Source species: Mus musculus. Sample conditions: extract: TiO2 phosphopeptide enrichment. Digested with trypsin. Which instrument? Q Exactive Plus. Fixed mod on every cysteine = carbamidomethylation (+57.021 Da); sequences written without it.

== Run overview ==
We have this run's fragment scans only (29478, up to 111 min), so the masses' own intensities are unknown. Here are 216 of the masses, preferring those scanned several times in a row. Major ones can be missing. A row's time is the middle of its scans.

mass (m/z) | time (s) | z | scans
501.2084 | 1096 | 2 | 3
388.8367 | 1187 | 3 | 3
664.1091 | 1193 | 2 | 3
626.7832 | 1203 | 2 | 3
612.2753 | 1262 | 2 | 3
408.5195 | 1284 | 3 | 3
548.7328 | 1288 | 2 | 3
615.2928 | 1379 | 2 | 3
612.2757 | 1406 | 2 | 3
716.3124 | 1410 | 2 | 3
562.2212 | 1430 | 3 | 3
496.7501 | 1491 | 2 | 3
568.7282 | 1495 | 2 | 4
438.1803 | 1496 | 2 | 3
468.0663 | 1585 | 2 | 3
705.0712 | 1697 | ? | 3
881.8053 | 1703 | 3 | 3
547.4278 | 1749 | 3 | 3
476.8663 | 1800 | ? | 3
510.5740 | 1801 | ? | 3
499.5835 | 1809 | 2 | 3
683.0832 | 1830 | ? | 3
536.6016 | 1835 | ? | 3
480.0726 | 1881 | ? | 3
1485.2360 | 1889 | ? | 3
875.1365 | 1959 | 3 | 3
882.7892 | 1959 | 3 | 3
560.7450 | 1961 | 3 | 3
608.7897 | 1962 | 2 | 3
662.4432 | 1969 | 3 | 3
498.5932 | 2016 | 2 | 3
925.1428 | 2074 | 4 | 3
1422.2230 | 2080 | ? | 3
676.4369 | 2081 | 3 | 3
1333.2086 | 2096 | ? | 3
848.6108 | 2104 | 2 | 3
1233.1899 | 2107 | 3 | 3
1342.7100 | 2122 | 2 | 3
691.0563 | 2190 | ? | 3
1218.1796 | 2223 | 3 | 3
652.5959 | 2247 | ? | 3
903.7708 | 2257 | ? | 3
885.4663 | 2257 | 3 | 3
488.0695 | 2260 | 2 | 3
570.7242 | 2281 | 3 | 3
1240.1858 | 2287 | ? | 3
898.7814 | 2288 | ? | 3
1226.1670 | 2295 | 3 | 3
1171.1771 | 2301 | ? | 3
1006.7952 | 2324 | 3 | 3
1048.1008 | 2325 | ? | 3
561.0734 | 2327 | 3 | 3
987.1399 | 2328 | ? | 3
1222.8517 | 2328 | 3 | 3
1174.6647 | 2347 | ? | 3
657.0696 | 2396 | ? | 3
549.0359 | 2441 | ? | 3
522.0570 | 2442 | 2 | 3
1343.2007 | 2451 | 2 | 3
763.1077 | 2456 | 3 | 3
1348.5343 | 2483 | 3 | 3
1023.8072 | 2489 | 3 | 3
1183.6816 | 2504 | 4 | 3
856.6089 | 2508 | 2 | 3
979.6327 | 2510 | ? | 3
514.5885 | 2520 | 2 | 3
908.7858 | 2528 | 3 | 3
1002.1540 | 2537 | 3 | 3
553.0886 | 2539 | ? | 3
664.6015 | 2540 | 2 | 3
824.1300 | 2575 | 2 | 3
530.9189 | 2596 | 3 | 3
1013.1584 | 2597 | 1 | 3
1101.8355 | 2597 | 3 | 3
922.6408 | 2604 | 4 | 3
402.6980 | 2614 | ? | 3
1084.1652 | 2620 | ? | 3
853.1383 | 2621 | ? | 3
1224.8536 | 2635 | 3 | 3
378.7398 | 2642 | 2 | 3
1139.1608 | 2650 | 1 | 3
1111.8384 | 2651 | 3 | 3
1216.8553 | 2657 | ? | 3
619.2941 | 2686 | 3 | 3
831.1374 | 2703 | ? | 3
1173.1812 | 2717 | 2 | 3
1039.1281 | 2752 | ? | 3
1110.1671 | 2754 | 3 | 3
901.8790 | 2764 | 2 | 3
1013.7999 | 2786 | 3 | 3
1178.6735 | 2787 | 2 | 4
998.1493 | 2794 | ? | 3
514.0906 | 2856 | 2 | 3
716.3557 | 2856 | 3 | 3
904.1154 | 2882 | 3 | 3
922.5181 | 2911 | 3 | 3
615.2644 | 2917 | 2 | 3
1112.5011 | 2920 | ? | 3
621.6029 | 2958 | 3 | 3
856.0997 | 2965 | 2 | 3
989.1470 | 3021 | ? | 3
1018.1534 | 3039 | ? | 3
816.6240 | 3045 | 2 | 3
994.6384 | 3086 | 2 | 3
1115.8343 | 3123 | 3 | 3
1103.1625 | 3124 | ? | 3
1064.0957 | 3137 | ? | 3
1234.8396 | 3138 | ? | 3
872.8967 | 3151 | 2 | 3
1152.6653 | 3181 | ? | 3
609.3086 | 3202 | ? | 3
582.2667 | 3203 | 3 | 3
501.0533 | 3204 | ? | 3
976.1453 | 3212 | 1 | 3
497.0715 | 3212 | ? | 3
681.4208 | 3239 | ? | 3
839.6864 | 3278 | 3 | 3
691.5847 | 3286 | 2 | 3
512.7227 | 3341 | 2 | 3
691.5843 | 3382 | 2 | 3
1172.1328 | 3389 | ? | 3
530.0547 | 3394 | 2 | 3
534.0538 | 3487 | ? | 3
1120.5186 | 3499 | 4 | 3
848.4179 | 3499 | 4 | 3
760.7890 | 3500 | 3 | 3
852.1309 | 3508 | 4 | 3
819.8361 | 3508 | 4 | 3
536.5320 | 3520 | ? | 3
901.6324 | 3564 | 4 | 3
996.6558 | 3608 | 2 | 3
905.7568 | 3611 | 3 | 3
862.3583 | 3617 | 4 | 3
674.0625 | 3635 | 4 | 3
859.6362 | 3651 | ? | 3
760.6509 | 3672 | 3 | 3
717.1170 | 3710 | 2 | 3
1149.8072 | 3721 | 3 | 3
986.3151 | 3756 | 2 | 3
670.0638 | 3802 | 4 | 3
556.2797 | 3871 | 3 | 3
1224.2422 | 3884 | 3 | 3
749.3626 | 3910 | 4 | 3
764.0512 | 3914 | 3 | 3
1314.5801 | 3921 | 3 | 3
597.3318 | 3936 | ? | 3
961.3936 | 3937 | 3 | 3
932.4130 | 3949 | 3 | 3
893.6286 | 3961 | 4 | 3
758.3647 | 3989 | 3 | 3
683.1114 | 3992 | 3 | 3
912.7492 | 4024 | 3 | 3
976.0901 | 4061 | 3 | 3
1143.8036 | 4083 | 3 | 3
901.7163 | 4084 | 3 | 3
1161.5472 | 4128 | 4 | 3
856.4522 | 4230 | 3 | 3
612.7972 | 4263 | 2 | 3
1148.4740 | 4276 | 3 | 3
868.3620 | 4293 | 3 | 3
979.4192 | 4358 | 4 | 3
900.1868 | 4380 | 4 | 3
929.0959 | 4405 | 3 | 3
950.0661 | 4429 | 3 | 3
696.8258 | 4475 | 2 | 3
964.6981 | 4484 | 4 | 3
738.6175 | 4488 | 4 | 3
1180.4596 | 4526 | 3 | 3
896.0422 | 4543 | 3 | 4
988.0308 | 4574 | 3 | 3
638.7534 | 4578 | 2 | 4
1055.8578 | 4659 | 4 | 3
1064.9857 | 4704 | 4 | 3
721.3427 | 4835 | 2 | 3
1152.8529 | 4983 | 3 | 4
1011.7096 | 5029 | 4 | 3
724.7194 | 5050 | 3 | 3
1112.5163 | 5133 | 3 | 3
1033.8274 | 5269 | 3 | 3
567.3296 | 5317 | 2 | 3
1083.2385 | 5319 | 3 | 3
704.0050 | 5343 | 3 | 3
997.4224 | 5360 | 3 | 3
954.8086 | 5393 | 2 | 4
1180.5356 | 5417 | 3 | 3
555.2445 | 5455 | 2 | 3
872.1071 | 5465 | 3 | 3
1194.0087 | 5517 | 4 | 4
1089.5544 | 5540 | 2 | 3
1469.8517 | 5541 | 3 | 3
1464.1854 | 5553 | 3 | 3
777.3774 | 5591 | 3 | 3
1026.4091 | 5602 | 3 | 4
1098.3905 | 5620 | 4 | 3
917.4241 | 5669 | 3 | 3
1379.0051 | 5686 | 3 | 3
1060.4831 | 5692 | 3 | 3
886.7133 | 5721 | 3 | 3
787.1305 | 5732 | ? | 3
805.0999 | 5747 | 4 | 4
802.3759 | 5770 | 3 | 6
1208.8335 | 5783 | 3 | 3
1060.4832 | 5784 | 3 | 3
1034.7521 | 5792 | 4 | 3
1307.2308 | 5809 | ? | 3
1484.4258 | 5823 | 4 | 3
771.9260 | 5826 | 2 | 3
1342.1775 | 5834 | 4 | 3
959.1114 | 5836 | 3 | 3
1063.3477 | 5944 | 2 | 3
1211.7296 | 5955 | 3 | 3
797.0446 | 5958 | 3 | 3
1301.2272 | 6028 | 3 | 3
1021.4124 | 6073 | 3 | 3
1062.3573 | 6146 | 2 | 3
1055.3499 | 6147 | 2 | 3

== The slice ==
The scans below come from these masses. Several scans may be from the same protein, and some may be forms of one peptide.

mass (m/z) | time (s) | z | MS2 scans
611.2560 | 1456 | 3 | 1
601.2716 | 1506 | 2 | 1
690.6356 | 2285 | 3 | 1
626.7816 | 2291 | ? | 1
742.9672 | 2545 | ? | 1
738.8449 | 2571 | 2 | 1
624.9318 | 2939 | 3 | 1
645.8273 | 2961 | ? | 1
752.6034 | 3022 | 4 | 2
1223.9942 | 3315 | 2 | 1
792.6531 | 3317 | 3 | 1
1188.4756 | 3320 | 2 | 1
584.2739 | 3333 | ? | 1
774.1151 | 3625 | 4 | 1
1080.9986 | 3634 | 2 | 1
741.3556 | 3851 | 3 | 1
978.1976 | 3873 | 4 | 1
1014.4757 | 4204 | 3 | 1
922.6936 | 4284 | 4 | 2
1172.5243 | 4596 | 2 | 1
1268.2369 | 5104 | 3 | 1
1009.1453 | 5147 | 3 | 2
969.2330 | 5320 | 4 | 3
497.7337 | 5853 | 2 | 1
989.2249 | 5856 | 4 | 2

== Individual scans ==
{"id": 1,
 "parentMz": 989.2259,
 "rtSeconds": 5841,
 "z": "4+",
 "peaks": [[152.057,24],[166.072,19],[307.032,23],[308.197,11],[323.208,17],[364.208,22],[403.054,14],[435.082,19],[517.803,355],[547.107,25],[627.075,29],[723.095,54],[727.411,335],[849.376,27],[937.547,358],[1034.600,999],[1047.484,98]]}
Candidate peptides: no confident match

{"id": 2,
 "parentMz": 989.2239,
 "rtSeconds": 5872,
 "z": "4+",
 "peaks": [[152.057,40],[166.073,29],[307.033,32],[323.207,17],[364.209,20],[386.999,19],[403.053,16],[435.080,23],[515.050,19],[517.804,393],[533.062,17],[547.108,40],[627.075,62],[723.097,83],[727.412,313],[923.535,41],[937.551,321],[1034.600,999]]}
Candidate peptides: unknown

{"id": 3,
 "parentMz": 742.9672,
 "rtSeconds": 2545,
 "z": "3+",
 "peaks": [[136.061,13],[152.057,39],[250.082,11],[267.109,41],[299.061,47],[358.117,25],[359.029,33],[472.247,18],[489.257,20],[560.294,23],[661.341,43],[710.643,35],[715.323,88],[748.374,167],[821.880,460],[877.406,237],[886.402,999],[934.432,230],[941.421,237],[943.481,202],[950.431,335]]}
Candidate peptides:
1. S[Phospho]CQEGRPGPEDGESTAQWR, secure, 99%
Marked peaks: {"358.117": "b3-H3PO4", "489.257": "y3", "560.294": "y4", "661.341": "y5", "715.323": "y13(2+)", "748.374": "y6", "821.880": "y15(2+)", "877.406": "y7", "886.402": "y16(2+)", "934.432": "y8", "941.421": "y17-H2O(2+)", "950.431": "y17(2+)"}

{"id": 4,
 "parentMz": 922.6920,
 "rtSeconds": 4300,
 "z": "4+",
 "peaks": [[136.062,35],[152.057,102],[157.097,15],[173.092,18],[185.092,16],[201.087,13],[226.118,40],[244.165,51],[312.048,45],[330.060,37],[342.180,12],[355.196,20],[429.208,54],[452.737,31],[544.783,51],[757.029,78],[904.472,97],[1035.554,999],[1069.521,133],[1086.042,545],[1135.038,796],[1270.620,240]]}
Candidate peptides:
1. EAPSPLMIHSPQMPQFQSLTHQS[Phospho]PPQQNVQPK, uncertain, 45%
2. EAPSPLMIHSPQMPQFQS[Phospho]LTHQSPPQQNVQPK, outside chance, 10%
Marked peaks for the first candidate: {"157.097": "int. PS-CO", "173.092": "a2", "185.092": "int. PS", "201.087": "b2", "226.118": "int. PQ", "244.165": "y2", "355.196": "y3-NH3", "757.029": "y19(3+)", "1035.554": "y9", "1069.521": "y27(3+)", "1086.042": "y19-H3PO4(2+)", "1135.038": "y19(2+)", "1270.620": "b12-H2O"}

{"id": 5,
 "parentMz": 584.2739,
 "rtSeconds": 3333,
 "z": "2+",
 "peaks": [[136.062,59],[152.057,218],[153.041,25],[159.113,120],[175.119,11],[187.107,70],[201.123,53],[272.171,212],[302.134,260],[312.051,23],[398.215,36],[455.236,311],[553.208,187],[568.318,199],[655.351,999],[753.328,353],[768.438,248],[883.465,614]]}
Candidate peptides:
1. SVDISLGGS[Phospho]PR, secure, 99%
Marked peaks: {"159.113": "a2", "175.119": "y1", "187.107": "b2", "201.123": "int. IS", "272.171": "y2", "302.134": "b3", "398.215": "y4-H3PO4", "455.236": "y5-H3PO4", "553.208": "y5", "568.318": "y6-H3PO4", "655.351": "y7-H3PO4", "753.328": "y7", "768.438": "y8-H3PO4", "883.465": "y9-H3PO4"}

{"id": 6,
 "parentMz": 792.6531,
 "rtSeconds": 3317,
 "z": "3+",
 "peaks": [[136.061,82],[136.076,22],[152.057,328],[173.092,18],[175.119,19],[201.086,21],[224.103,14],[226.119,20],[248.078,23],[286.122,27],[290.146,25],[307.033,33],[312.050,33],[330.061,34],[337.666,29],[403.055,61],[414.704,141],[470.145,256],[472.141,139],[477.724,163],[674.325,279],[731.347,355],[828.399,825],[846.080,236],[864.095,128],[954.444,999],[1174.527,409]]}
Candidate peptides:
1. AEENNSGVESSGYGS[Phospho]PGPTWDR, probable, 90%
Marked peaks: {"136.076": "Y immonium", "173.092": "a2", "175.119": "y1", "201.086": "b2", "290.146": "y2", "337.666": "y5(2+)", "414.704": "y7(2+)", "477.724": "y9-H3PO4(2+)", "674.325": "y5", "731.347": "y6", "828.399": "y7", "954.444": "y9-H3PO4", "1174.527": "y11-H3PO4"}

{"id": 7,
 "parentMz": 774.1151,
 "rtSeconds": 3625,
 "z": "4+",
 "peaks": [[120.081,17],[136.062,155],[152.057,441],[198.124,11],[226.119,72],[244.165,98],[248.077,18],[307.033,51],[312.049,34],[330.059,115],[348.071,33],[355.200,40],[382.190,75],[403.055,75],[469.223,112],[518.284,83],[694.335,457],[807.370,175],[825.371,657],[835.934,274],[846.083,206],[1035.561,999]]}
Candidate peptides:
1. MIHSPQMPQFQSLTHQS[Phospho]PPQQNVQPK, favoured, 65%
2. MIHSPQMPQFQS[Phospho]LTHQSPPQQNVQPK, outside chance, 20%
3. MIHSPQMPQFQSLT[Phospho]HQSPPQQNVQPK, outside chance, 5%
Marked peaks for the first candidate: {"120.081": "F immonium", "198.124": "int. PQ-CO", "226.119": "int. PQ", "244.165": "y2", "355.200": "y3-NH3", "382.190": "b3", "469.223": "b4", "518.284": "y9(2+)", "694.335": "b6", "807.370": "b7-H2O", "825.371": "b7", "835.934": "y15-H3PO4(2+)", "1035.561": "y9"}

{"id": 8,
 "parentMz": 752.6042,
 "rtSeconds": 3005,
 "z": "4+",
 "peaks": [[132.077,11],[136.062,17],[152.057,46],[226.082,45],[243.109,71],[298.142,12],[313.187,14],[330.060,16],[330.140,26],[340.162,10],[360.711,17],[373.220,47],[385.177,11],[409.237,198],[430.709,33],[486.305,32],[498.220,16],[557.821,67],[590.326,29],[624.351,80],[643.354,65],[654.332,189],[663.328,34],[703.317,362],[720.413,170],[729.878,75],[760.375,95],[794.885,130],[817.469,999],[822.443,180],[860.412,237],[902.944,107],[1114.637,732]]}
Candidate peptides:
1. NQSPAEAEKPAASTS[Phospho]PSCPSLPPHLPTR, uncertain, 55%
2. NQSPAEAEKPAAS[Phospho]TSPSCPSLPPHLPTR, outside chance, 15%
3. NQS[Phospho]PAEAEKPAASTSPSCPSLPPHLPTR, outside chance, 10%
4. NQSPAEAEKPAAST[Phospho]SPSCPSLPPHLPTR, outside chance, 5%
Marked peaks for the first candidate: {"226.082": "b2-NH3", "243.109": "b2", "298.142": "int. PAE", "330.140": "b3", "360.711": "y6(2+)", "373.220": "y3", "409.237": "y7(2+)", "486.305": "y4", "498.220": "int. PAEAE", "557.821": "y10(2+)", "643.354": "int. PPHLPT", "720.413": "y6", "729.878": "y13(2+)", "817.469": "y7", "1114.637": "y10"}

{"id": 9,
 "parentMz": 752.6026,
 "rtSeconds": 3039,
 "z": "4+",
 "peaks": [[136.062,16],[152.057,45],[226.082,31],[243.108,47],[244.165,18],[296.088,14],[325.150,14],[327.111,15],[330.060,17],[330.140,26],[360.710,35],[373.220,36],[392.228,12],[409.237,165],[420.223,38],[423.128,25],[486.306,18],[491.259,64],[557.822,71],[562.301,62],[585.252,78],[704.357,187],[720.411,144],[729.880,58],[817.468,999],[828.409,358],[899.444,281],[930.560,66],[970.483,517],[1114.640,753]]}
Candidate peptides:
1. NQSPAEAEKPAASTS[Phospho]PSCPSLPPHLPTR, favoured, 65%
2. NQSPAEAEKPAAS[Phospho]TSPSCPSLPPHLPTR, outside chance, 15%
3. NQSPAEAEKPAAST[Phospho]SPSCPSLPPHLPTR, outside chance, 5%
Marked peaks for the first candidate: {"226.082": "b2-NH3", "243.108": "b2", "330.140": "b3", "360.710": "y6(2+)", "373.220": "y3", "409.237": "y7(2+)", "486.306": "y4", "557.822": "y10(2+)", "720.411": "y6", "729.880": "y13(2+)", "817.468": "y7", "930.560": "y8", "1114.640": "y10"}

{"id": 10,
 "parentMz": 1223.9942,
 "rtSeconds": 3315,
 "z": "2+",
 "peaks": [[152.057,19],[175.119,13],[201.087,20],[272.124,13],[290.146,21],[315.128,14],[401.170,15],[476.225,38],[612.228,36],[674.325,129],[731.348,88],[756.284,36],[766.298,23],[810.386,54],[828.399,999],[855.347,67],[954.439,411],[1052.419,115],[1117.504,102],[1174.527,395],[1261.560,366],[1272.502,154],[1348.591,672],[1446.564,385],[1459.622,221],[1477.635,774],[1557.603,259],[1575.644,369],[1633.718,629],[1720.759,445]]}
Candidate peptides:
1. AEAENNSGVESSGYGS[Phospho]PGPTWDR, secure, 99%
Marked peaks: {"175.119": "y1", "201.087": "b2", "272.124": "b3", "290.146": "y2", "315.128": "int. AEN", "401.170": "b4", "476.225": "y3", "612.228": "b6-NH3", "674.325": "y5", "731.348": "y6", "756.284": "b8-NH3", "810.386": "y7-H2O", "828.399": "y7", "855.347": "b9-NH3", "954.439": "y9-H3PO4", "1052.419": "y9", "1117.504": "y10-H3PO4", "1174.527": "y11-H3PO4", "1261.560": "y12-H3PO4", "1272.502": "y11", "1348.591": "y13-H3PO4", "1446.564": "y13", "1477.635": "y14-H3PO4", "1557.603": "y14-H2O", "1633.718": "y16-H3PO4", "1720.759": "y17-H3PO4"}

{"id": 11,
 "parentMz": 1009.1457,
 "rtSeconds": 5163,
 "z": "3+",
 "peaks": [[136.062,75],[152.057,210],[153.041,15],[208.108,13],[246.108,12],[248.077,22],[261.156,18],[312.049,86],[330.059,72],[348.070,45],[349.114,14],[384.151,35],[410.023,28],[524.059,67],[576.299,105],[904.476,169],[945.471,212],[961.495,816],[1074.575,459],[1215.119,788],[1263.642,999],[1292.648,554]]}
Candidate peptides:
1. TGSSS[Phospho]PPGGLSKPGSQLDSMLGSLQSDLNK, uncertain, 60%
2. TGSS[Phospho]SPPGGLSKPGSQLDSMLGSLQSDLNK, outside chance, 20%
Marked peaks for the first candidate: {"246.108": "b3", "261.156": "y2", "576.299": "y5", "904.476": "y8", "945.471": "y18(2+)", "961.495": "y9", "1074.575": "y10", "1215.119": "y24(2+)", "1263.642": "y25(2+)", "1292.648": "y12"}

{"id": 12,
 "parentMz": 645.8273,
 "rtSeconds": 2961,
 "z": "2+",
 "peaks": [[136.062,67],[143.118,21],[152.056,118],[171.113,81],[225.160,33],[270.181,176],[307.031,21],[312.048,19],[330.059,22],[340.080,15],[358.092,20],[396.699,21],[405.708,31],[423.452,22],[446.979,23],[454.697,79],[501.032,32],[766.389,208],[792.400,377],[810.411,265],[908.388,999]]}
Candidate peptides:
1. AVVLPGGNATS[Phospho]PK, favoured, 75%
2. AVVLPGGNAT[Phospho]SPK, outside chance, 10%
Marked peaks for the first candidate: {"143.118": "a2", "171.113": "b2", "270.181": "b3", "405.708": "y9-H3PO4(2+)", "454.697": "y9(2+)", "810.411": "y9-H3PO4", "908.388": "y9"}

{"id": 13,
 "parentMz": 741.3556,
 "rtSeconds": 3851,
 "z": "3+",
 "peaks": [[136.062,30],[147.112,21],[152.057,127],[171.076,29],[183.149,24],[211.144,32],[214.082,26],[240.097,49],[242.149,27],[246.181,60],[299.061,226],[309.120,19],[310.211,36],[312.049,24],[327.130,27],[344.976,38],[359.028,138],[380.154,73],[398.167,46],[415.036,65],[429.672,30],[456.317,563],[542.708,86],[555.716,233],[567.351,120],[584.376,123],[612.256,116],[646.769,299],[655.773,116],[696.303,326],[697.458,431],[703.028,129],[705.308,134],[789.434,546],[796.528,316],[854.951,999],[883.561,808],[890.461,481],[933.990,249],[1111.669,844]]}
Candidate peptides:
1. S[Phospho]TSSAMGGSHQDLSVIQPIVK, uncertain, 60%
2. ST[Phospho]SSAMGGSHQDLSVIQPIVK, outside chance, 25%
3. STS[Phospho]SAMGGSHQDLSVIQPIVK, outside chance, 10%
Marked peaks for the first candidate: {"147.112": "y1", "171.076": "b2-H3PO4", "183.149": "int. PI-CO", "211.144": "int. PI", "242.149": "int. IQ", "246.181": "y2", "310.211": "int. PIV", "456.317": "y4", "567.351": "y5-NH3", "584.376": "y5", "697.458": "y6", "789.434": "y15(2+)", "796.528": "y7", "854.951": "y16(2+)", "883.561": "y8", "933.990": "y18(2+)", "1111.669": "y10"}

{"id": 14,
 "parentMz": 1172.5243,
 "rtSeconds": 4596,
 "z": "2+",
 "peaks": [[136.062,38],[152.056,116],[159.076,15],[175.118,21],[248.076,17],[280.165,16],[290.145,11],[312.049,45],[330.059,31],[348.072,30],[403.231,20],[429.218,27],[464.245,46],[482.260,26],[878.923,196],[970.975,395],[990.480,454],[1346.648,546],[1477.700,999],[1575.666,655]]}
Candidate peptides:
1. SAEPSPTVMSS[Phospho]SLGSNLSELDR, uncertain, 45%
2. SAEPSPTVMSSS[Phospho]LGSNLSELDR, outside chance, 30%
3. SAEPSPTVMS[Phospho]SSLGSNLSELDR, outside chance, 15%
Marked peaks for the first candidate: {"159.076": "b2", "175.118": "y1", "290.145": "y2", "403.231": "y3", "429.218": "int. PTVM", "482.260": "int. PSPTV", "990.480": "y9", "1346.648": "y13-H3PO4", "1477.700": "y14-H3PO4", "1575.666": "y14"}

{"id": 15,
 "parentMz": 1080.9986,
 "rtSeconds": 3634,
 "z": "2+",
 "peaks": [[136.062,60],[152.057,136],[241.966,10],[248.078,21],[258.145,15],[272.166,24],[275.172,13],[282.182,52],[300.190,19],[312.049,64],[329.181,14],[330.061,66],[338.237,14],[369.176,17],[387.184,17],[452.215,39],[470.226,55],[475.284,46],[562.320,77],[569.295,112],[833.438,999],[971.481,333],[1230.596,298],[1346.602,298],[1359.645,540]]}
Candidate peptides:
1. VSIASEVESTASS[Phospho]PSSSSLQK, uncertain, 60%
2. VSIASEVESTAS[Phospho]SPSSSSLQK, outside chance, 10%
3. VSIASEVES[Phospho]TASSPSSSSLQK, outside chance, 5%
4. VSIASEVEST[Phospho]ASSPSSSSLQK, outside chance, 5%
Marked peaks for the first candidate: {"258.145": "y2-NH3", "275.172": "y2", "282.182": "b3-H2O", "300.190": "b3", "329.181": "int. SLQ", "475.284": "y4", "562.320": "y5", "569.295": "b6-H2O", "833.438": "y8", "1230.596": "b13-H3PO4", "1346.602": "y13"}

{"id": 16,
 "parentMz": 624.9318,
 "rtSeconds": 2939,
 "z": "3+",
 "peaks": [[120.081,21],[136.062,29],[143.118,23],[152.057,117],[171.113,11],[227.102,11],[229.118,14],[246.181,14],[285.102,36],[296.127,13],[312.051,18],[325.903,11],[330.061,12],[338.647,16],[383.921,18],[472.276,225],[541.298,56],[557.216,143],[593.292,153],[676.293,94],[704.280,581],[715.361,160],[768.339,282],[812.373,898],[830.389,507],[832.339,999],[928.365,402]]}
Candidate peptides:
1. M[Oxidation]HGGTGFAGIDSSS[Phospho]PEVK, probable, 90%
2. M[Oxidation]HGGTGFAGIDSS[Phospho]SPEVK, outside chance, 5%
Marked peaks for the first candidate: {"120.081": "F immonium", "143.118": "int. GI-CO", "171.113": "int. GI", "227.102": "int. PE", "229.118": "int. ID", "246.181": "y2", "285.102": "b2", "472.276": "y4", "541.298": "y5-H3PO4", "557.216": "b6", "704.280": "b7", "715.361": "y7-H3PO4", "768.339": "b9-CH4SO", "830.389": "y8-H3PO4", "832.339": "b9", "928.365": "y8"}

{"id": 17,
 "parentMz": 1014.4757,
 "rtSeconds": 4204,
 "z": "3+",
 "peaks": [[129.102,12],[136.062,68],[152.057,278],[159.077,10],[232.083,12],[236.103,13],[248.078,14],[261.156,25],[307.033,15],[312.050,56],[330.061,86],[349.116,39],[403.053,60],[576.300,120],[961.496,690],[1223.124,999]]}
Candidate peptides:
1. TGSSS[Phospho]PPGGLSKPGSQLDSM[Oxidation]LGSLQSDLNK, outside chance, 35%
2. TGSS[Phospho]SPPGGLSKPGSQLDSM[Oxidation]LGSLQSDLNK, outside chance, 10%
3. TGS[Phospho]SSPPGGLSKPGSQLDSM[Oxidation]LGSLQSDLNK, outside chance, 10%
Marked peaks for the first candidate: {"129.102": "y1-H2O", "159.077": "b2", "261.156": "y2", "576.300": "y5", "961.496": "y9", "1223.124": "y24(2+)"}

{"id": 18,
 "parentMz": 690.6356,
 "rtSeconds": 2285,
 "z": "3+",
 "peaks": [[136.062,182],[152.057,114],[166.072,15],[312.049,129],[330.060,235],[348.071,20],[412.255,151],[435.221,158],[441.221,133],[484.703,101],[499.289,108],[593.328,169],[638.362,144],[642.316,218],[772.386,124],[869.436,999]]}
Candidate peptides:
1. RSS[Phospho]QPS[Phospho]PTTVPASDSPPAK, outside chance, 35%
2. RS[Phospho]SQPS[Phospho]PTTVPASDSPPAK, outside chance, 35%
Marked peaks for the first candidate: {"412.255": "y4", "435.221": "y9(2+)", "441.221": "b4-H3PO4", "499.289": "y5", "772.386": "y8", "869.436": "y9"}

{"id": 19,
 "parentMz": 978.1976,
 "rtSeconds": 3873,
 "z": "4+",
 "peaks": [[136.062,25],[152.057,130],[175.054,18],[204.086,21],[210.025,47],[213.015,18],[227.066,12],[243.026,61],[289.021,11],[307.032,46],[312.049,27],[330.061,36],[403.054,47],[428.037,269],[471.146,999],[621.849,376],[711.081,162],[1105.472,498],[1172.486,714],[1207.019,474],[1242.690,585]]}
Candidate peptides:
1. DREEAAAAENDPES[Phospho]PAEASDHGLPQPPDTSTVSVIVK, uncertain, 50%
2. DREEAAAAENDPESPAEAS[Phospho]DHGLPQPPDTSTVSVIVK, outside chance, 10%
Marked peaks for the first candidate: {"621.849": "y12(2+)", "1172.486": "b11", "1242.690": "y12"}

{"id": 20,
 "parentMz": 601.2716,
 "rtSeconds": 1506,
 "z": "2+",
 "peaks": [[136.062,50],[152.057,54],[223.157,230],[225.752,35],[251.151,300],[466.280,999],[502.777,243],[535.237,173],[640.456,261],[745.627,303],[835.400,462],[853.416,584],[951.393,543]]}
Candidate peptides:
1. HLSGSSS[Phospho]PPPR, uncertain, 45%
2. HLSGS[Phospho]SSPPPR, outside chance, 5%
3. HLSGSS[Phospho]SPPPR, outside chance, 5%
Marked peaks for the first candidate: {"223.157": "a2", "251.151": "b2", "466.280": "y4", "853.416": "y9-H3PO4", "951.393": "y9"}

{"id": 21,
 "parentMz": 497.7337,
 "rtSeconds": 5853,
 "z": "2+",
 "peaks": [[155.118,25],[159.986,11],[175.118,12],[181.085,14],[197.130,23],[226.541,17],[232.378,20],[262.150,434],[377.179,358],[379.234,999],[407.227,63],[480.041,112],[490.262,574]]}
Candidate peptides:
1. [Gln->pyro-Glu]-QLS[Phospho]LLDSR, secure, 99%
Marked peaks: {"175.118": "y1", "197.130": "a2", "262.150": "y2", "377.179": "y3", "407.227": "b4-H3PO4", "490.262": "y4"}

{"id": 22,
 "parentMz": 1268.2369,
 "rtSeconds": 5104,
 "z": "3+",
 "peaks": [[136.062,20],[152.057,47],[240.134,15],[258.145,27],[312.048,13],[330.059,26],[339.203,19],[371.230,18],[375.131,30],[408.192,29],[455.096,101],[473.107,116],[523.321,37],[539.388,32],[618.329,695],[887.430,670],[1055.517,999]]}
Candidate peptides:
1. ASVLGLGDGEEAAPPLRS[Phospho]DPEGGDS[Phospho]PLPAPGDPLTCK, uncertain, 60%
Marked peaks: {"240.134": "b3-H2O", "258.145": "b3", "371.230": "b4", "408.192": "y3", "523.321": "b6-H2O", "618.329": "y5", "887.430": "y8", "1055.517": "y10"}

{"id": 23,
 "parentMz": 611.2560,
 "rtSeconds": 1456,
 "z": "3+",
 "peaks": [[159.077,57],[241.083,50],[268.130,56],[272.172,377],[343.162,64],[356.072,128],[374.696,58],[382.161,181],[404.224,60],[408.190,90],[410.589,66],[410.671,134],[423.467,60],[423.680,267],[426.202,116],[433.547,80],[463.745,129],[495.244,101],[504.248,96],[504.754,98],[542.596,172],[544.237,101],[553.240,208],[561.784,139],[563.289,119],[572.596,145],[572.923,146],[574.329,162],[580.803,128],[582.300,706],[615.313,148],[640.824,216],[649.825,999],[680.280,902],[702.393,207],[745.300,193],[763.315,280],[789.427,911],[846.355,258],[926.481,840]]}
Candidate peptides:
1. QESCS[Phospho]PHHSQGLTQR, secure, 98%
Marked peaks: {"241.083": "b2-NH3", "404.224": "y3", "463.745": "y8(2+)", "574.329": "y5", "580.803": "y10(2+)", "615.313": "y11-H3PO4(2+)", "702.393": "y6", "789.427": "y7", "926.481": "y8"}

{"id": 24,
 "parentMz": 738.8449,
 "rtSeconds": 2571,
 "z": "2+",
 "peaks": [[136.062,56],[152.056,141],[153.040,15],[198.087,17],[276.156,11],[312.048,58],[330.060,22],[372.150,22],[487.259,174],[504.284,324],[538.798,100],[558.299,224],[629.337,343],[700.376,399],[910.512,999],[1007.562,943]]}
Candidate peptides:
1. SSQS[Phospho]PPLAAAGPSAR, probable, 95%
Marked peaks: {"372.150": "b4-H3PO4", "487.259": "y5", "504.284": "y11(2+)", "538.798": "y12-H3PO4(2+)", "558.299": "y6", "629.337": "y7", "700.376": "y8", "910.512": "y10", "1007.562": "y11"}

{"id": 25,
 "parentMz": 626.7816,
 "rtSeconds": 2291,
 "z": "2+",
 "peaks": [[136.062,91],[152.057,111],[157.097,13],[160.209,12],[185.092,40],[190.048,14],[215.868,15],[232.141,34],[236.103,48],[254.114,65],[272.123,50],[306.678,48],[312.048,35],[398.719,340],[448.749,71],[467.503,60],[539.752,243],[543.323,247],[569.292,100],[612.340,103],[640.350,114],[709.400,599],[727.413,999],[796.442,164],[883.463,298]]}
Candidate peptides:
1. SSPSSPS[Phospho]PTLGR, uncertain, 60%
2. SSPSS[Phospho]PSPTLGR, outside chance, 35%
Marked peaks for the first candidate: {"157.097": "int. SP-CO", "185.092": "int. SP", "232.141": "y2", "254.114": "b3-H2O", "272.123": "b3", "306.678": "y6-H3PO4(2+)", "398.719": "y8-H3PO4(2+)", "539.752": "y10(2+)", "543.323": "y5", "612.340": "y6-H3PO4", "709.400": "y7-H3PO4", "796.442": "y8-H3PO4", "883.463": "y9-H3PO4"}

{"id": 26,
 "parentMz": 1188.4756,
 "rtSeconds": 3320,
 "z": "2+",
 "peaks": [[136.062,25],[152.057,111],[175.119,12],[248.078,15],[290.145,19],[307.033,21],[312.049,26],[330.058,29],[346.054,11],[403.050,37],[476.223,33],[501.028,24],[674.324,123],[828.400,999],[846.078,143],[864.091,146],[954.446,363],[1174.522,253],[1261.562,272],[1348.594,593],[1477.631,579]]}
Same neutral mass as scan 6, at another charge and at about the same time. Shared peaks include that scan's y1, y2, y5 and y7.
Candidate peptides:
1. AEENNSGVESSGYGS[Phospho]PGPTWDR, probable, 90%
Marked peaks: {"175.119": "y1", "290.145": "y2", "476.223": "y3", "674.324": "y5", "828.400": "y7", "954.446": "y9-H3PO4", "1174.522": "y11-H3PO4", "1261.562": "y12-H3PO4", "1348.594": "y13-H3PO4", "1477.631": "y14-H3PO4"}

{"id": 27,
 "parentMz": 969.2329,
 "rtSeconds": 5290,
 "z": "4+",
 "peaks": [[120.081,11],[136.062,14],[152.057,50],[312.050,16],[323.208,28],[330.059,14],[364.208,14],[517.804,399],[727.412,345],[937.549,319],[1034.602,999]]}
Candidate peptides:
1. FTSSQTQS[Phospho]PTPPKPPSPSFELGLSNFPPLPGAAGNLK, outside chance, 15%
2. FTSSQTQSPTPPKPPS[Phospho]PSFELGLSNFPPLPGAAGNLK, outside chance, 15%
3. FTSSQTQSPT[Phospho]PPKPPSPSFELGLSNFPPLPGAAGNLK, outside chance, 5%
Marked peaks for the first candidate: {"120.081": "F immonium", "323.208": "int. PPK", "364.208": "y8(2+)", "517.804": "y11(2+)", "727.412": "y8", "937.549": "y10", "1034.602": "y11"}

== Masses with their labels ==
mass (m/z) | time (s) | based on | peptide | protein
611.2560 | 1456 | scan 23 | QESCS[Phospho]PHHSQGLTQR | Znf687
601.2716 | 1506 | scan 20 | HLSGSSS[Phospho]PPPR (only a guess) | Plekha7, if the peptide is right
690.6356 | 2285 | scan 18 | RSS[Phospho]QPS[Phospho]PTTVPASDSPPAK (only a guess) | Map7d1, if the peptide is right
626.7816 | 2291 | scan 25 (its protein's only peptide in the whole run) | SSPSSPS[Phospho]PTLGR (site uncertain) | Tmem245 (rests on one peptide)
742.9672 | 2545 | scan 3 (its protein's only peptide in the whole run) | S[Phospho]CQEGRPGPEDGESTAQWR | Psen2 (rests on one peptide)
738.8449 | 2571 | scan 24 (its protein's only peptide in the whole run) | SSQS[Phospho]PPLAAAGPSAR | Ttc3 (rests on one peptide)
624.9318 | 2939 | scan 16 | M[Oxidation]HGGTGFAGIDSSS[Phospho]PEVK (site uncertain) | Pcbp1
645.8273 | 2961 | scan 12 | AVVLPGGNATS[Phospho]PK (site uncertain) | Znf687
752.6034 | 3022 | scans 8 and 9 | NQSPAEAEKPAASTS[Phospho]PSCPSLPPHLPTR (site uncertain) | Nup88
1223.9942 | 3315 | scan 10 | AEAENNSGVESSGYGS[Phospho]PGPTWDR | a variant or close relative of Dhx9
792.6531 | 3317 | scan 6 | AEENNSGVESSGYGS[Phospho]PGPTWDR | Dhx9
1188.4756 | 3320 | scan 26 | AEENNSGVESSGYGS[Phospho]PGPTWDR | Dhx9
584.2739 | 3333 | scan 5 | SVDISLGGS[Phospho]PR | Plekha7
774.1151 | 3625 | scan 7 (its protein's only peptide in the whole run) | MIHSPQMPQFQSLTHQS[Phospho]PPQQNVQPK (site uncertain) | Brd4 (rests on one peptide)
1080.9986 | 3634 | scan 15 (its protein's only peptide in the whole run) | VSIASEVESTASS[Phospho]PSSSSLQK (site uncertain) | Atp7a (rests on one peptide)
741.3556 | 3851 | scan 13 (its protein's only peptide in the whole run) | S[Phospho]TSSAMGGSHQDLSVIQPIVK (site uncertain) | Rab3ip (rests on one peptide)
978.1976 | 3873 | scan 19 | DREEAAAAENDPES[Phospho]PAEASDHGLPQPPDTSTVSVIVK (only a guess) | Znf687, if the peptide is right
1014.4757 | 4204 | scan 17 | TGSSS[Phospho]PPGGLSKPGSQLDSM[Oxidation]LGSLQSDLNK (only a guess) | Pxn, if the peptide is right
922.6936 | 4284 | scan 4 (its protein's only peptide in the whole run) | EAPSPLMIHSPQMPQFQSLTHQS[Phospho]PPQQNVQPK (only a guess) | Brd4, if the peptide is right (rests on one peptide)
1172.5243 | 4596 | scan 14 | SAEPSPTVMSS[Phospho]SLGSNLSELDR (site uncertain) | Pxn
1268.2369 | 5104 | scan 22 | ASVLGLGDGEEAAPPLRS[Phospho]DPEGGDS[Phospho]PLPAPGDPLTCK (uncertain) | Znf687, if the peptide is right
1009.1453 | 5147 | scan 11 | TGSSS[Phospho]PPGGLSKPGSQLDSMLGSLQSDLNK (uncertain) | Pxn, if the peptide is right
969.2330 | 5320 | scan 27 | FTSSQTQS[Phospho]PTPPKPPSPSFELGLSNFPPLPGAAGNLK (only a guess) | Larp4b, if the peptide is right
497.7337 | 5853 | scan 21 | [Gln->pyro-Glu]-QLS[Phospho]LLDSR | Dst
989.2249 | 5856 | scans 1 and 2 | unassigned | -

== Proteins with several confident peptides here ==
- Scans 6, 10 and 26: 2 peptides of ATP-dependent RNA helicase A (Dhx9, O70133) or of its close relatives.
- Scans 12 and 23: 2 peptides of Zinc finger protein 687 (Znf687, Q9D2D7). These scans cover residues 224-238 and 423-435 of its 1237 residues. Scans 19 and 22 may belong here too.